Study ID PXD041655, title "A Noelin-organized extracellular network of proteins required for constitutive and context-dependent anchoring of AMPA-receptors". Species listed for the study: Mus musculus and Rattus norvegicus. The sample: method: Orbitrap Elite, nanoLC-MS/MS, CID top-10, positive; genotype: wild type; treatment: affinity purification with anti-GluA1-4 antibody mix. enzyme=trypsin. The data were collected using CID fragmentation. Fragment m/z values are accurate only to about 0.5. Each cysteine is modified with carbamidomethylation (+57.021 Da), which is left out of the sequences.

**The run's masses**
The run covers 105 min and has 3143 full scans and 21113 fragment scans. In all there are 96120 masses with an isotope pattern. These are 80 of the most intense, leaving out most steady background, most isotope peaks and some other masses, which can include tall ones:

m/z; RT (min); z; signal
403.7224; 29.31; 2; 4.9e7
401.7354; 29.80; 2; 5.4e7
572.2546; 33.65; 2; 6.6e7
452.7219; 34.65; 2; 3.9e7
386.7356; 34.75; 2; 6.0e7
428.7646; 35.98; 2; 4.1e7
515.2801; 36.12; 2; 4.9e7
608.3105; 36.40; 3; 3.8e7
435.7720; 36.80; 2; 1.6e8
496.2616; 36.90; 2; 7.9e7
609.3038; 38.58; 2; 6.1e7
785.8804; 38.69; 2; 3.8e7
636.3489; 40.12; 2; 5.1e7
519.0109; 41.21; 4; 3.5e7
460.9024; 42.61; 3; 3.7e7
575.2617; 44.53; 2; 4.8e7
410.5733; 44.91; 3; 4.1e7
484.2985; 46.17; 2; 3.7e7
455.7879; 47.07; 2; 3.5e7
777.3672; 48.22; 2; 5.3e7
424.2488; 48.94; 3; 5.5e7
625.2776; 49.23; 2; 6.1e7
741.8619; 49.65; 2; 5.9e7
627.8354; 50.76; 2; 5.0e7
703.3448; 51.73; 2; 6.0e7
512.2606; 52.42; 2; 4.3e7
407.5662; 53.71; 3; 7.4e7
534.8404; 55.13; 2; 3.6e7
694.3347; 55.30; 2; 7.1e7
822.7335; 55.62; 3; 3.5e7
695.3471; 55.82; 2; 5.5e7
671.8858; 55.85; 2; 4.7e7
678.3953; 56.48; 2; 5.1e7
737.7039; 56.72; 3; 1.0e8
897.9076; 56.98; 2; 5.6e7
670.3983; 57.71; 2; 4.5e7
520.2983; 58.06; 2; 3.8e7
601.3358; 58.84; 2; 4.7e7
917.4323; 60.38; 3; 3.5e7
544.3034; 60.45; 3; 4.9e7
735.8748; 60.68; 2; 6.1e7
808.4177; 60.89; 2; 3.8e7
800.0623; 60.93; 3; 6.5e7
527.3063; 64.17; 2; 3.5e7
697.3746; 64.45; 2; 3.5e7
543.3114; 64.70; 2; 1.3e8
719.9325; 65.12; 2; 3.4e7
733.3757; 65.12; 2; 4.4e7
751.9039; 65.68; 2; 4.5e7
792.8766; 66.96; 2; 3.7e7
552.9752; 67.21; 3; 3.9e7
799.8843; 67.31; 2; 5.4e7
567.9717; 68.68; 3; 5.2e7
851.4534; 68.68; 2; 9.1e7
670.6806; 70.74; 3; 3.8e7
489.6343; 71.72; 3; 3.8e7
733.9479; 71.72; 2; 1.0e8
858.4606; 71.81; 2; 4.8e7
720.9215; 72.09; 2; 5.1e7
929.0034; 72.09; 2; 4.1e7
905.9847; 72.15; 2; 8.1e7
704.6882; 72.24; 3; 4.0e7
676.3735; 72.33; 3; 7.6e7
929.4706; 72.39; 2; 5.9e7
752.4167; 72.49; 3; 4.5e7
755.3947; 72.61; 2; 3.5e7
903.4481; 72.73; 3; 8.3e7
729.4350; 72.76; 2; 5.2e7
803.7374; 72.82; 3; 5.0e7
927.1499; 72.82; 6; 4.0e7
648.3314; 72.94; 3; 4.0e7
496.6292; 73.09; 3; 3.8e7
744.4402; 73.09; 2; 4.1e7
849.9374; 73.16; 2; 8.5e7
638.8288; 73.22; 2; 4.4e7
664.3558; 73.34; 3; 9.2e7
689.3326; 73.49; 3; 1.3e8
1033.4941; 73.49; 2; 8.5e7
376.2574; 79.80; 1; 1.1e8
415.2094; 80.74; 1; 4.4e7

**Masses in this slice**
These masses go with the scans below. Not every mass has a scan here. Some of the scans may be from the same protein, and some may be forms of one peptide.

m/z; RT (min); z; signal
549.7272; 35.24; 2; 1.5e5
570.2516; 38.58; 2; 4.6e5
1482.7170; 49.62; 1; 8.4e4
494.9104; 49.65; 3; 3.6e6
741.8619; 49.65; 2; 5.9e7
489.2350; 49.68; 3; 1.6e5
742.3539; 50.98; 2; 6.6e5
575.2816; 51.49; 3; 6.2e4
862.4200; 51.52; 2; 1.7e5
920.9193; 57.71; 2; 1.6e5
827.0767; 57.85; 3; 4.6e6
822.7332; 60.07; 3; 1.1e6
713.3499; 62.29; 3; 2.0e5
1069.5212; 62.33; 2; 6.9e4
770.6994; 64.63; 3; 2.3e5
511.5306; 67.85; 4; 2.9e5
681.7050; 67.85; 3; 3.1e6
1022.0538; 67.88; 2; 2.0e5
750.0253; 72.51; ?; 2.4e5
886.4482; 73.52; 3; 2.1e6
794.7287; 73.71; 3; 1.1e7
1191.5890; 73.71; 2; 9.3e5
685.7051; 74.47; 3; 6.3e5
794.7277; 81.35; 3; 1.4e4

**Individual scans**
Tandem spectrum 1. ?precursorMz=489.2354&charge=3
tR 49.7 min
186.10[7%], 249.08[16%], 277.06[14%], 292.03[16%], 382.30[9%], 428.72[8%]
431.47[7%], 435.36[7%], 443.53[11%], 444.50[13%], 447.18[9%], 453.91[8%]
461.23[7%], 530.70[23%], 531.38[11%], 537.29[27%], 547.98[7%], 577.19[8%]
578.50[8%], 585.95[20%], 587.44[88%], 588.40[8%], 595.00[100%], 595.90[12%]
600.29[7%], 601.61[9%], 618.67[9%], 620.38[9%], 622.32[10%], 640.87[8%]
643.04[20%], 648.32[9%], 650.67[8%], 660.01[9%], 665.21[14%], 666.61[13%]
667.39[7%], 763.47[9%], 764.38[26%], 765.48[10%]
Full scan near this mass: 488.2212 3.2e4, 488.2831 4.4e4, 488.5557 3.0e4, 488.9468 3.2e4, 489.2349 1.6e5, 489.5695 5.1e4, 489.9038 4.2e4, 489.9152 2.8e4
Rank 1: FEGLTGN[Ammonia-loss]VQFNEK (likely, 70%)
Source protein: Glutamate receptor 1 (Gria1, P23818), if the peptide is right
Fragment matches:
ion	m/z
a2	249.08
b2	277.06
y7++	431.47
b4	447.18
y4	537.29
y12++	660.01
y5	665.21
y6	764.38
y6 iso1	765.48

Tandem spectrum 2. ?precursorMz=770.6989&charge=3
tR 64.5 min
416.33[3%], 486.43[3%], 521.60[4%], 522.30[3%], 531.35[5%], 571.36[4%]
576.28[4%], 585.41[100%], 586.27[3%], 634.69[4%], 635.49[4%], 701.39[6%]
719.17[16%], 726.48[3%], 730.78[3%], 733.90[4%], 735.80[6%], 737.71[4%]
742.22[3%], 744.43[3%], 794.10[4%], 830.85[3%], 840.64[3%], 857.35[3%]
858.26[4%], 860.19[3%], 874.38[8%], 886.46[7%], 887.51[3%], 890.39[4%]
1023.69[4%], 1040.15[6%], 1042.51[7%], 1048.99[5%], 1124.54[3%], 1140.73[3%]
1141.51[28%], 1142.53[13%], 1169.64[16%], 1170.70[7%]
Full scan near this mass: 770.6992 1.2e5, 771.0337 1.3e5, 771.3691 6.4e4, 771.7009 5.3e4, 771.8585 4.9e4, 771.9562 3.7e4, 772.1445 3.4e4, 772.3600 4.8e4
Rank 1: GN[Deamidated]AGDCLANPAVPWGQGIDIQR (likely, 75%) or GNAGDCLAN[Deamidated]PAVPWGQGIDIQR (unlikely, 5%)
The fragments leave the site open.
Source protein: Glutamate receptor 1 (Gria1, P23818)
Fragment matches for the leading candidate:
ion	m/z
y3	416.33
y4	531.35
b12++	571.36
b6	576.28
y10++	585.41
y6	701.39
y13++	719.17
b9-NH3	857.35
b9	874.38
y8	886.46
y8 iso1	887.51
b11	1042.51
b12-NH3	1124.54
b12	1141.51
b12 iso1	1142.53
y10	1169.64
y10 iso1	1170.70

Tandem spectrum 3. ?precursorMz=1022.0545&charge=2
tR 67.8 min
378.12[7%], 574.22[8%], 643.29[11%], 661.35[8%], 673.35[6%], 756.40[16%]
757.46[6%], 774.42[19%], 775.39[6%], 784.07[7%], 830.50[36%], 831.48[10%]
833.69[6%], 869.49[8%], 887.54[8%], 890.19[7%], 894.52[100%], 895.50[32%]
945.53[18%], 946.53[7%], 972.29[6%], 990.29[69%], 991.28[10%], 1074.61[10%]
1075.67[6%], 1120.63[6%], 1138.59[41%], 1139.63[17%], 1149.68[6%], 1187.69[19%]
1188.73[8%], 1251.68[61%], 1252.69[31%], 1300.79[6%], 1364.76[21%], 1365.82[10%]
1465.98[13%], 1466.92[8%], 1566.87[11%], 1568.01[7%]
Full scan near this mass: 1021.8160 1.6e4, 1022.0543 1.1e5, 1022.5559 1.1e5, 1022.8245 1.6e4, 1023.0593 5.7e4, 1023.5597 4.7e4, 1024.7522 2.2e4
Rank 1: TYIVTTILEDPYVM[Oxidation]LKK (confident, 99%)
Source protein: Glutamate receptor 1 (Gria1, P23818)
Fragment matches:
ion	m/z
b3	378.12
b6-H2O	661.35
b7-H2O	774.42
b7-H2O iso1	775.39
y13++	784.07
y14++	833.69
b8-H2O	887.54
y15++	890.19
y7	894.52
y7 iso1	895.50
y9-H2O	1120.63
y9	1138.59
y9 iso1	1139.63
b10	1149.68
y10	1251.68
y10 iso1	1252.69
y11	1364.76
y11 iso1	1365.82
y12	1465.98
y12 iso1	1466.92
y13	1566.87
y13 iso1	1568.01

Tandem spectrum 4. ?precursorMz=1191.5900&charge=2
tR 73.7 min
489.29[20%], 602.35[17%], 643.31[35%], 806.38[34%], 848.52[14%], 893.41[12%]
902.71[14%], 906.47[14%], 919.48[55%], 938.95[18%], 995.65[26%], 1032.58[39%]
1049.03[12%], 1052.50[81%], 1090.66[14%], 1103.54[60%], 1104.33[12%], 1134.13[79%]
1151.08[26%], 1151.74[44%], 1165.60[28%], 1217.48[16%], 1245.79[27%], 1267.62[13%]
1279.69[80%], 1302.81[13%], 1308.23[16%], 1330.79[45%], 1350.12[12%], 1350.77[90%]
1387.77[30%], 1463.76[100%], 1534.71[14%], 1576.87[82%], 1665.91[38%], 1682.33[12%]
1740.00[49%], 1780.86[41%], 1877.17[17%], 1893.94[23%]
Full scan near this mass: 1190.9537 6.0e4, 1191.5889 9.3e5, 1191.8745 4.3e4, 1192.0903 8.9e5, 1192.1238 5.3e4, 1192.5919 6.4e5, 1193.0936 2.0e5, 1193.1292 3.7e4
Rank 1: N[Deamidated]GIGYHYILANLGFMDIDLNK (confident, 98%)
Source protein: Glutamate receptor 1 (Gria1, P23818)
Fragment matches:
ion	m/z
y4	489.29
y5	602.35
b6	643.31
b7	806.38
y7	848.52
b8	919.48
y8	995.65
b9	1032.58
y18++	1049.03
y9	1052.50
b10	1103.54
y20++	1134.13
y10	1165.60
b11	1217.48
y11	1279.69
a12	1302.81
b12	1330.79
y12	1350.77
b13	1387.77
y13	1463.76
b14	1534.71
y14	1576.87
b15	1665.91
y15	1740.00
b16	1780.86
y16	1877.17
b17	1893.94

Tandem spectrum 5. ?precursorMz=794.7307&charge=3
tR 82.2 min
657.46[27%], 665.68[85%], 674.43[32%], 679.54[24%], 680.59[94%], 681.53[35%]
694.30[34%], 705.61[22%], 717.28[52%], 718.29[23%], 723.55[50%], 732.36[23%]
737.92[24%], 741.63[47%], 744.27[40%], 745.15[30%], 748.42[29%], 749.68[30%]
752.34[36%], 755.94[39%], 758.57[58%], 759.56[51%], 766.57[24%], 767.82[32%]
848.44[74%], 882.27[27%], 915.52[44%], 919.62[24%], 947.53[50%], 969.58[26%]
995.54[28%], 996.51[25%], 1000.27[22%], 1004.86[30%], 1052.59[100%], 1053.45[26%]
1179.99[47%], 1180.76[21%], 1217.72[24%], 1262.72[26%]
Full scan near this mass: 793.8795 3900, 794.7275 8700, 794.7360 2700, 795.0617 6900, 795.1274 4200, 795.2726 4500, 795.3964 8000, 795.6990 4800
Same neutral mass as scan 4, at another charge, but 8 min later. Recurring here: that scan's b8, b11, y7, y8 and y9.
Rank 1: N[Deamidated]GIGYHYILANLGFMDIDLNK (probable, 85%)
Source protein: Glutamate receptor 1 (Gria1, P23818)
Fragment matches:
ion	m/z
b12++	665.68
b13++	694.30
y6	717.28
y6 iso1	718.29
y13++	732.36
b14++	767.82
y7	848.44
b8	919.62
b17++	947.53
y8	995.54
b18++	1004.86
y9	1052.59
y9 iso1	1053.45
b11	1217.72

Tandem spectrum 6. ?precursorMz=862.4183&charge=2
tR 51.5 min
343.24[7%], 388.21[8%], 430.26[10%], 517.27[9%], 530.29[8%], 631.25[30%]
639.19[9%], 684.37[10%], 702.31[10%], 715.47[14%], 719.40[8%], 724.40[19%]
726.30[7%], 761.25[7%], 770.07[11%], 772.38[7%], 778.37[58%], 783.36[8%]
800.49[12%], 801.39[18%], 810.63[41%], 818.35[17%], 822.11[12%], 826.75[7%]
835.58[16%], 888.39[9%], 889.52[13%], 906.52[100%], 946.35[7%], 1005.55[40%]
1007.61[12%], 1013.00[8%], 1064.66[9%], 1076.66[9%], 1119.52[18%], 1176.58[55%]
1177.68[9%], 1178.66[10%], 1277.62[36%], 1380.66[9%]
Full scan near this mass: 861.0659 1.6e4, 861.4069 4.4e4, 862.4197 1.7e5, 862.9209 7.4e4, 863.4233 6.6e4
Rank 1: FEGLTGNVQFNEK[Formyl]GR (probable, 90%)
Source protein: Glutamate receptor 1 (Gria1, P23818)
Fragment matches:
ion	m/z
y3	388.21
y4	517.27
b5-H2O	530.29
y5	631.25
y11++	639.19
b7-NH3	702.31
y13-H2O++	715.47
b7	719.40
y13++	724.40
y6-NH3	761.25
y6	778.37
b8-H2O	800.49
b8-NH3	801.39
b8	818.35
y7-H2O	888.39
y7	906.52
b9	946.35
y8	1005.55
y9	1119.52
y10	1176.58
y10 iso1	1177.68
y11	1277.62

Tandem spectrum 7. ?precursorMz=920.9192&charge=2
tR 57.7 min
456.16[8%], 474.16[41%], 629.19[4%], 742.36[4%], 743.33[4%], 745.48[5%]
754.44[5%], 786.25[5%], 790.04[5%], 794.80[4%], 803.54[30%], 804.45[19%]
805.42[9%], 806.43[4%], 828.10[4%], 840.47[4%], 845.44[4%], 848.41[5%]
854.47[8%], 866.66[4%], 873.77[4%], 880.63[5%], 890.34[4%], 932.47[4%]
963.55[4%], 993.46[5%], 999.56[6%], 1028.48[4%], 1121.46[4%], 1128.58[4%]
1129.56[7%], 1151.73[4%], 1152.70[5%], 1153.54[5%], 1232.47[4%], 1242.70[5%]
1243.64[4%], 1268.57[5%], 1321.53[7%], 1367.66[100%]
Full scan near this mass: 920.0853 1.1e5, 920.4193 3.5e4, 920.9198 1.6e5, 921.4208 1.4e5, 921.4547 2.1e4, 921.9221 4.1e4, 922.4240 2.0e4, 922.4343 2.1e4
Rank 1: IGYWNEDDKFVPAATD (confident, 99%)
Source protein: Glutamate receptor 1 (Gria1, P23818)
Fragment matches:
ion	m/z
y5-H2O	456.16
y5	474.16
y13++	754.44
y8	848.41
y9	963.55
b8	993.46
b9	1121.46
b10	1268.57
y12	1321.53
b11	1367.66

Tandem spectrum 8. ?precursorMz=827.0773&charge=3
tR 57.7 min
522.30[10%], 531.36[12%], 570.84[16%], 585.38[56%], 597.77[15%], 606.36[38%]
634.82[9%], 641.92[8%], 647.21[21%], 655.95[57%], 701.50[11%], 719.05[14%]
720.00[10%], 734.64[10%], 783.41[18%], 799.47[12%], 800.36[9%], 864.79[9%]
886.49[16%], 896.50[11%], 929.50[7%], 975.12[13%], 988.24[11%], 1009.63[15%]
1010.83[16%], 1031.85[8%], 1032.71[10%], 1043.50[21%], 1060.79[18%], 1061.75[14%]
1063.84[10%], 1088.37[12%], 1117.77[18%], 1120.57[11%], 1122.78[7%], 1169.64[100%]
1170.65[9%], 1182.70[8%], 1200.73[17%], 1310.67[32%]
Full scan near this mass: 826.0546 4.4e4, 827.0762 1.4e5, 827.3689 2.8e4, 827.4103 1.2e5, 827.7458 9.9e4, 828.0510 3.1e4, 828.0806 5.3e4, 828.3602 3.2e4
Rank 1: RGNAGD[Methyl]CLANPAVPWGQGIDIQR (unlikely, 20%) or R[Methyl]GNAGDCLANPAVPWGQGIDIQR (unlikely, 15%)
The fragments leave the site open.
Source protein: Glutamate receptor 1 (Gria1, P23818), if the peptide is right
Fragment matches for the leading candidate:
ion	m/z
b10++	522.30
y4	531.36
b11++	570.84
b6 or y10++	585.38
b12-NH3++ or b12-H2O++	597.77
b12++	606.36
y11++	634.82
b13++	655.95
y6	701.50
y13++	719.05
y8	886.49
b9	929.50
b19++	975.12
y19-H2O++	1031.85
b20++	1032.71
b10	1043.50
y10	1169.64
y10 iso1	1170.65
b13	1310.67

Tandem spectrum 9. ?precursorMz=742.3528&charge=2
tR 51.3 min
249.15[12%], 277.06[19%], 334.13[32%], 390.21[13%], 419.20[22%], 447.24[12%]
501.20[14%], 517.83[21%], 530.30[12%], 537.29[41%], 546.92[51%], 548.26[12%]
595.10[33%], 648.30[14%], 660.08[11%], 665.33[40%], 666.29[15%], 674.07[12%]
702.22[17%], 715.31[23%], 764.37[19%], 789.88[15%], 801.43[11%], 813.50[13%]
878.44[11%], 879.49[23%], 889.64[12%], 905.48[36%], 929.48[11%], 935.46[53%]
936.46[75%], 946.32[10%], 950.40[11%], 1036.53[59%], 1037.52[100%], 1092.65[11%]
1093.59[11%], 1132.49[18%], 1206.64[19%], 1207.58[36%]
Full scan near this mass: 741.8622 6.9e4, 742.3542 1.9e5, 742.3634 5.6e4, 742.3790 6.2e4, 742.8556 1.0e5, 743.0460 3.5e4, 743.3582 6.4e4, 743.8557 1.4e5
Relative to scan 6, this peptide measures about 240.13 Da lighter. Moved by the same mass: scan 6's y9 to 879.49 (y7 here), y10 to 936.46 (y8 here), y11 to 1037.52 (y9 here).
Rank 1: FEGLTGN[Deamidated]VQFNEK (probable, 90%) or FEGLTGNVQFNEK as its M+1 isotope (unlikely, 5%)
Source protein: Glutamate receptor 1 (Gria1, P23818)
Fragment matches for the leading candidate:
ion	m/z
a2	249.15
b2	277.06
b3	334.13
y3	390.21
a4	419.20
b4	447.24
b5-H2O	530.30
y4	537.29
b5	548.26
y5-NH3	648.30
y5	665.33
y5 iso1	666.29
y6	764.37
b8-H2O	801.43
y7	879.49
b9-H2O	929.48
y8	936.46
y9	1037.52
y10-H2O	1132.49
y11	1207.58

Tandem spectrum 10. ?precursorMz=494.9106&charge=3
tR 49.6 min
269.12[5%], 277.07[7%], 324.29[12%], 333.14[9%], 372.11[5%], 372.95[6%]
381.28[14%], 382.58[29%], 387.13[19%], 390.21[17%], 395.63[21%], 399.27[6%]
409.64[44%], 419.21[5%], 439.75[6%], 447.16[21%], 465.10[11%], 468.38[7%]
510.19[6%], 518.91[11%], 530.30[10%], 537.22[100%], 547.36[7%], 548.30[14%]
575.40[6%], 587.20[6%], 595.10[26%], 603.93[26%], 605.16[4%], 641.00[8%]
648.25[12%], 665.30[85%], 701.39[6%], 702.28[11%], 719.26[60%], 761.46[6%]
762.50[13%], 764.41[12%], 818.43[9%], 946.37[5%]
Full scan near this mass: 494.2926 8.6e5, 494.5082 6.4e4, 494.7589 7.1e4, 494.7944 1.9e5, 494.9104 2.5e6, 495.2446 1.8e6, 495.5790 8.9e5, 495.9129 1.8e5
Relative to scan 9, the neutral mass is about 0.98 Da lighter. The peaks in common include scan 9's b2, b4, b5, y3, y4, y5 and y6.
Rank 1: FEGLTGNVQFNEK (confident, 99%)
Source protein: Glutamate receptor 1 (Gria1, P23818)
Fragment matches:
ion	m/z
y4++	269.12
b2	277.07
y5++	333.14
y3-H2O	372.11
y6++	382.58
y3	390.21
b8++	409.64
a4	419.21
y7++	439.75
b4	447.16
y8++	468.38
y9++	518.91
b5-H2O	530.30
y4	537.22
b10++	547.36
b5	548.30
y10++	575.40
b6-H2O	587.20
y11++	603.93
y5-NH3	648.25
y5	665.30
b7-H2O	701.39
b7-NH3	702.28
b7	719.26
y6	764.41
b8	818.43
b9	946.37

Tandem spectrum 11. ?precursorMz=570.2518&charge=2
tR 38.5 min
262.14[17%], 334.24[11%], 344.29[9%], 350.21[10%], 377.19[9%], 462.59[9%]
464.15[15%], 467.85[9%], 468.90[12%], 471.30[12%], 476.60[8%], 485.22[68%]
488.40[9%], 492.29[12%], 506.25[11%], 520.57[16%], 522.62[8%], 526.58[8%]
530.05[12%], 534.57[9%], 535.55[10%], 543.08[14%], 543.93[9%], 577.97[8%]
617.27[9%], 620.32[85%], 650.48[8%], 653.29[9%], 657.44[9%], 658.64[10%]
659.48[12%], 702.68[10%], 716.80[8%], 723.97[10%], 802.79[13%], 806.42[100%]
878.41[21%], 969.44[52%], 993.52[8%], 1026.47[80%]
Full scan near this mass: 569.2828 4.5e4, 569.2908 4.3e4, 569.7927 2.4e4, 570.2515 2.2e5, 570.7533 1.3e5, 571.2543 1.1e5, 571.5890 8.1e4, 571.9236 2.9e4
Relative to scan 7, the neutral mass is about 701.33 Da lighter. Recurring here: that scan's b8. Shifted by that mass: scan 7's y9 to 262.14 (y2 here), y12 to 620.32 (y5 here).
Rank 1: IGYWNEDDK (confident, 99%)
Source protein: Glutamate receptor 1 (Gria1, P23818)
Fragment matches:
ion	m/z
y2	262.14
b3	334.24
y3	377.19
y7++	485.22
a4	492.29
y4	506.25
b5-NH3	617.27
y5	620.32
y6	806.42
b7	878.41
y7	969.44
b8	993.52
y8	1026.47

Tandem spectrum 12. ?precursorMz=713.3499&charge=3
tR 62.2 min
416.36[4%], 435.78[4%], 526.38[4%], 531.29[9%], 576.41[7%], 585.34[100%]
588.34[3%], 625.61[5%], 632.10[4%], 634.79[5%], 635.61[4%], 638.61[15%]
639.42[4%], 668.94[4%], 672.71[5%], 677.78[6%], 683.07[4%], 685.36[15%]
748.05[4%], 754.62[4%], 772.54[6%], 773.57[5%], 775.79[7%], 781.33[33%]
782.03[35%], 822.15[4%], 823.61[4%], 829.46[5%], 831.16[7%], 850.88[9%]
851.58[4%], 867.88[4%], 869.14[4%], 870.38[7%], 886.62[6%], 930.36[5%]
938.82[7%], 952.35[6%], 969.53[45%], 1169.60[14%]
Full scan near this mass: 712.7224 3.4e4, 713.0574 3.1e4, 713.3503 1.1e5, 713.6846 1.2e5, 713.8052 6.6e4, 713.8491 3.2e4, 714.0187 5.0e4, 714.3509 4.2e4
Rank 1: AGDCLANPAVPWGQGIDIQR (probable, 90%)
Source protein: Glutamate receptor 1 (Gria1, P23818)
Fragment matches:
ion	m/z
y3	416.36
y4	531.29
y10++	585.34
b6	588.34
y11++	634.79
b7-NH3	685.36
b8-H2O	781.33
y7	829.46
y16++	867.88
b9	870.38
y8	886.62
b10	969.53
y10	1169.60

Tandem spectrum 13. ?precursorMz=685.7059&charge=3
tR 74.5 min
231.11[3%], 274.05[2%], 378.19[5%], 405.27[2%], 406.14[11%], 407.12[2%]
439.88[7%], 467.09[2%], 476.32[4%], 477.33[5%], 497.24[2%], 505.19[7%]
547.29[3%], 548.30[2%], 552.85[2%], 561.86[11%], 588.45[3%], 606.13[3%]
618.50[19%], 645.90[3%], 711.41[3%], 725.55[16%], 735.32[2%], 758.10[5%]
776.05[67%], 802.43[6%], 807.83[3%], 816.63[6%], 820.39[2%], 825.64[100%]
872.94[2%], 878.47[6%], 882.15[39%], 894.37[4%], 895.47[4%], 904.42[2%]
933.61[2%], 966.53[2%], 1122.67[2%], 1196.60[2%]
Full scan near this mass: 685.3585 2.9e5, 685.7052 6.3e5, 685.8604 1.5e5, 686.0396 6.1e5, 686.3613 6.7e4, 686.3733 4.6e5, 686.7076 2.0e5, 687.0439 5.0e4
Rank 1: [Formyl]-TYIVTTILEDPYVMLKK (possible, 55%) or T[Formyl]YIVTTILEDPYVMLKK (unlikely, 35%)
The fragments leave the site open.
Source protein: Glutamate receptor 1 (Gria1, P23818)
Fragment matches for the leading candidate:
ion	m/z
a3	378.19
b3	406.14
b3 iso1	407.12
y7++	439.88
y8++	497.24
b4	505.19
y9-H2O++	552.85
y9++	561.86
b5	606.13
y10++ or y5	618.50
y12++	725.55
y13++	776.05
b7-H2O	802.43
b7	820.39
y14++	825.64
y7	878.47
y15++	882.15
b8	933.61
y9	1122.67

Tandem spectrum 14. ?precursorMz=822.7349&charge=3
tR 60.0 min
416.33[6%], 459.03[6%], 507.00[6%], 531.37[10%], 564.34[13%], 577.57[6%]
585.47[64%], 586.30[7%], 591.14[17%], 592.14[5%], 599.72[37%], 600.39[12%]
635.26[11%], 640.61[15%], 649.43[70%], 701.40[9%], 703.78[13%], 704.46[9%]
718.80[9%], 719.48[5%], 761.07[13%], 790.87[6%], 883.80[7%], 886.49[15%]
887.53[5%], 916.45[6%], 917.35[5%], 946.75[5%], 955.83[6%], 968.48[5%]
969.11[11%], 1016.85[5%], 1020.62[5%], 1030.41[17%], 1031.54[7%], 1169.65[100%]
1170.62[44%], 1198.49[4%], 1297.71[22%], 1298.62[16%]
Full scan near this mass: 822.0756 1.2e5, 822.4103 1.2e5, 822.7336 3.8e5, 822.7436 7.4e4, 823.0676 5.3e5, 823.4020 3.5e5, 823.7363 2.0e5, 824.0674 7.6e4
Compared with scan 12, the neutral mass is about 328.15 Da heavier. The peaks in common include that scan's y3, y4, y8, y10, y10++ and y11++. Shifted by that mass: that scan's b6 to 916.45 (b9 here), b9 to 1198.49 (b12 here), b10 to 1297.71 (b13 here).
Rank 1: RGN[Deamidated]AGDCLANPAVPWGQGIDIQR (likely, 65%) or RGNAGDCLAN[Deamidated]PAVPWGQGIDIQR (unlikely, 15%)
The fragments leave the site open.
Source protein: Glutamate receptor 1 (Gria1, P23818), if the peptide is right
Fragment matches for the leading candidate:
ion	m/z
y3	416.33
y4	531.37
b11++	564.34
y10++	585.47
b12-H2O++ or b12-NH3++	591.14
b12++	599.72
y11++	635.26
b13-H2O++	640.61
b13++	649.43
y6	701.40
y13++	718.80
b15++	790.87
y8	886.49
y8 iso1	887.53
b9	916.45
b19++	968.48
b10	1030.41
b10 iso1	1031.54
y10	1169.65
y10 iso1	1170.62
b12	1198.49
b13	1297.71
b13 iso1	1298.62

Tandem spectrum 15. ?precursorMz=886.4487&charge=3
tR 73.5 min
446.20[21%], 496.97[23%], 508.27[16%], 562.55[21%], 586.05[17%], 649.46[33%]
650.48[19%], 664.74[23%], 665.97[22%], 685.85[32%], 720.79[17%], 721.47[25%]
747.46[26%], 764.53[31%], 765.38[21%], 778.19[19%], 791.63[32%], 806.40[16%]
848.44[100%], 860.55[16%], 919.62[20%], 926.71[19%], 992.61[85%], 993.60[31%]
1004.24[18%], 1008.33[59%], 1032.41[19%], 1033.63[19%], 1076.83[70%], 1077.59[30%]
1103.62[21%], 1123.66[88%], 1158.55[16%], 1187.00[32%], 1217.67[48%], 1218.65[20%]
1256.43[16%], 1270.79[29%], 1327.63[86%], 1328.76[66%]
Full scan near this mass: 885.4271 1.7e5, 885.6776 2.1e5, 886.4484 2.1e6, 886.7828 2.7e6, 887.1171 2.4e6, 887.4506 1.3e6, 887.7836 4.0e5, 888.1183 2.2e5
Relative to scan 5, the neutral mass is about 275.15 Da heavier. Shared peaks include scan 5's b8 and b11. Shifted by that mass: scan 5's y6 to 992.61 (y8 here), y7 to 1123.66 (y9 here), y8 to 1270.79 (y10 here), y9 to 1327.63 (y11 here).
Rank 1: N[Deamidated]GIGYHYILANLGFMDIDLNKFK (likely, 80%)
Source protein: Glutamate receptor 1 (Gria1, P23818), if the peptide is right
Fragment matches:
ion	m/z
y8++	496.97
y9++	562.55
y5	649.46
y11++	664.74
y12++	720.79
y6-NH3	747.46
y6	764.53
y13++	778.19
y20+++	791.63
b7	806.40
y22+++	848.44
y7-NH3	860.55
b8	919.62
y16++	926.71
y8	992.61
y8 iso1	993.60
y17++	1008.33
y18++	1076.83
b10	1103.62
y9	1123.66
y19++	1158.55
y20++	1187.00
b11	1217.67
b11 iso1	1218.65
b22++	1256.43
y10	1270.79
y11	1327.63
y11 iso1	1328.76

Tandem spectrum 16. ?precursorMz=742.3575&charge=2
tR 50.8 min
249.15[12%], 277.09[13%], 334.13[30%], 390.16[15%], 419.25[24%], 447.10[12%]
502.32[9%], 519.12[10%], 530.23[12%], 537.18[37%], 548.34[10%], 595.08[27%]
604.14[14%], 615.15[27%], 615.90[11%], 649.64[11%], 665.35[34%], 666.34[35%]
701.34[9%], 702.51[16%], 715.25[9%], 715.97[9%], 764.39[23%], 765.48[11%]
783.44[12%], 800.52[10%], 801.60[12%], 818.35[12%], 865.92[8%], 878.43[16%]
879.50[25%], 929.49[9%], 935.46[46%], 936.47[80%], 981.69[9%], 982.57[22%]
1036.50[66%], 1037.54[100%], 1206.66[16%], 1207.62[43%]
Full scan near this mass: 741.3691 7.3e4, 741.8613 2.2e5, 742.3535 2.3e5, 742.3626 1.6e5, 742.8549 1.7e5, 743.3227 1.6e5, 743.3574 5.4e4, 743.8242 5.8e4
Same precursor as scan 9. A modification may sit on another residue here, which would move the fragments between the two sites. Shared peaks include that scan's b4, b5, y3, y4, y7, y8, y9 and y11.
Rank 1: FEGLTGNVQ[Deamidated]FNEK (likely, 75%) or FEGLTGNVQFNEK as its M+1 isotope (unlikely, 20%)
Source protein: Glutamate receptor 1 (Gria1, P23818)
Fragment matches for the leading candidate:
ion	m/z
a2	249.15
b2	277.09
b3	334.13
y3	390.16
a4	419.25
b4	447.10
b5-H2O	530.23
y4	537.18
b5	548.34
y5	666.34
b7-H2O	701.34
b8	818.35
y7	879.50
b9-H2O	929.49
y8	936.47
y9	1037.54
y11	1207.62

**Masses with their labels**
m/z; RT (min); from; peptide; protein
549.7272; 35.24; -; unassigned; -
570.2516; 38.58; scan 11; IGYWNEDDK; Gria1
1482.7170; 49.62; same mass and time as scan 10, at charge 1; FEGLTGNVQFNEK; Gria1
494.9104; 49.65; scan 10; FEGLTGNVQFNEK; Gria1
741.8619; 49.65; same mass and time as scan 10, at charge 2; FEGLTGNVQFNEK; Gria1
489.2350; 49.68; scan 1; FEGLTGN[Ammonia-loss]VQFNEK (uncertain); Gria1, if the peptide is right
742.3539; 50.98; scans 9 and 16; FEGLTGN[Deamidated]VQFNEK (modification uncertain); Gria1
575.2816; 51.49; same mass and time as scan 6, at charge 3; FEGLTGNVQFNEK[Formyl]GR; Gria1
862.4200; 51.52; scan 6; FEGLTGNVQFNEK[Formyl]GR; Gria1
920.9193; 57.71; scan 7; IGYWNEDDKFVPAATD; Gria1
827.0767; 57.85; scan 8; RGNAGD[Methyl]CLANPAVPWGQGIDIQR (only a guess); Gria1, if the peptide is right
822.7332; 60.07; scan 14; RGN[Deamidated]AGDCLANPAVPWGQGIDIQR (uncertain); Gria1, if the peptide is right
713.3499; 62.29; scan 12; AGDCLANPAVPWGQGIDIQR; Gria1
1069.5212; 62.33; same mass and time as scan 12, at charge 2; AGDCLANPAVPWGQGIDIQR; Gria1
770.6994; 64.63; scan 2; GN[Deamidated]AGDCLANPAVPWGQGIDIQR (site uncertain); Gria1
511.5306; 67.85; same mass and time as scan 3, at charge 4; TYIVTTILEDPYVM[Oxidation]LKK; Gria1
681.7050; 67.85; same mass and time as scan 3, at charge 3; TYIVTTILEDPYVM[Oxidation]LKK; Gria1
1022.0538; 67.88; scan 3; TYIVTTILEDPYVM[Oxidation]LKK; Gria1
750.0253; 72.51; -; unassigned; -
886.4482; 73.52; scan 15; N[Deamidated]GIGYHYILANLGFMDIDLNKFK (uncertain); Gria1, if the peptide is right
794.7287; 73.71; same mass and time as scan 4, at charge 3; N[Deamidated]GIGYHYILANLGFMDIDLNK; Gria1
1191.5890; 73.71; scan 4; N[Deamidated]GIGYHYILANLGFMDIDLNK; Gria1
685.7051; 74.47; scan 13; [Formyl]-TYIVTTILEDPYVMLKK (site uncertain); Gria1
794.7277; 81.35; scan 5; N[Deamidated]GIGYHYILANLGFMDIDLNK; Gria1

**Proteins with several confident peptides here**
- Scans 2, 3, 4, 5, 6, 7, 9, 10, 11, 12, 13 and 16: 8 peptides of Glutamate receptor 1 (Gria1, P23818). These scans cover residues 222-242, 318-339, 346-360, 379-394 and 408-424 of its 907 residues. Scans 1, 8, 14 and 15 may belong here too.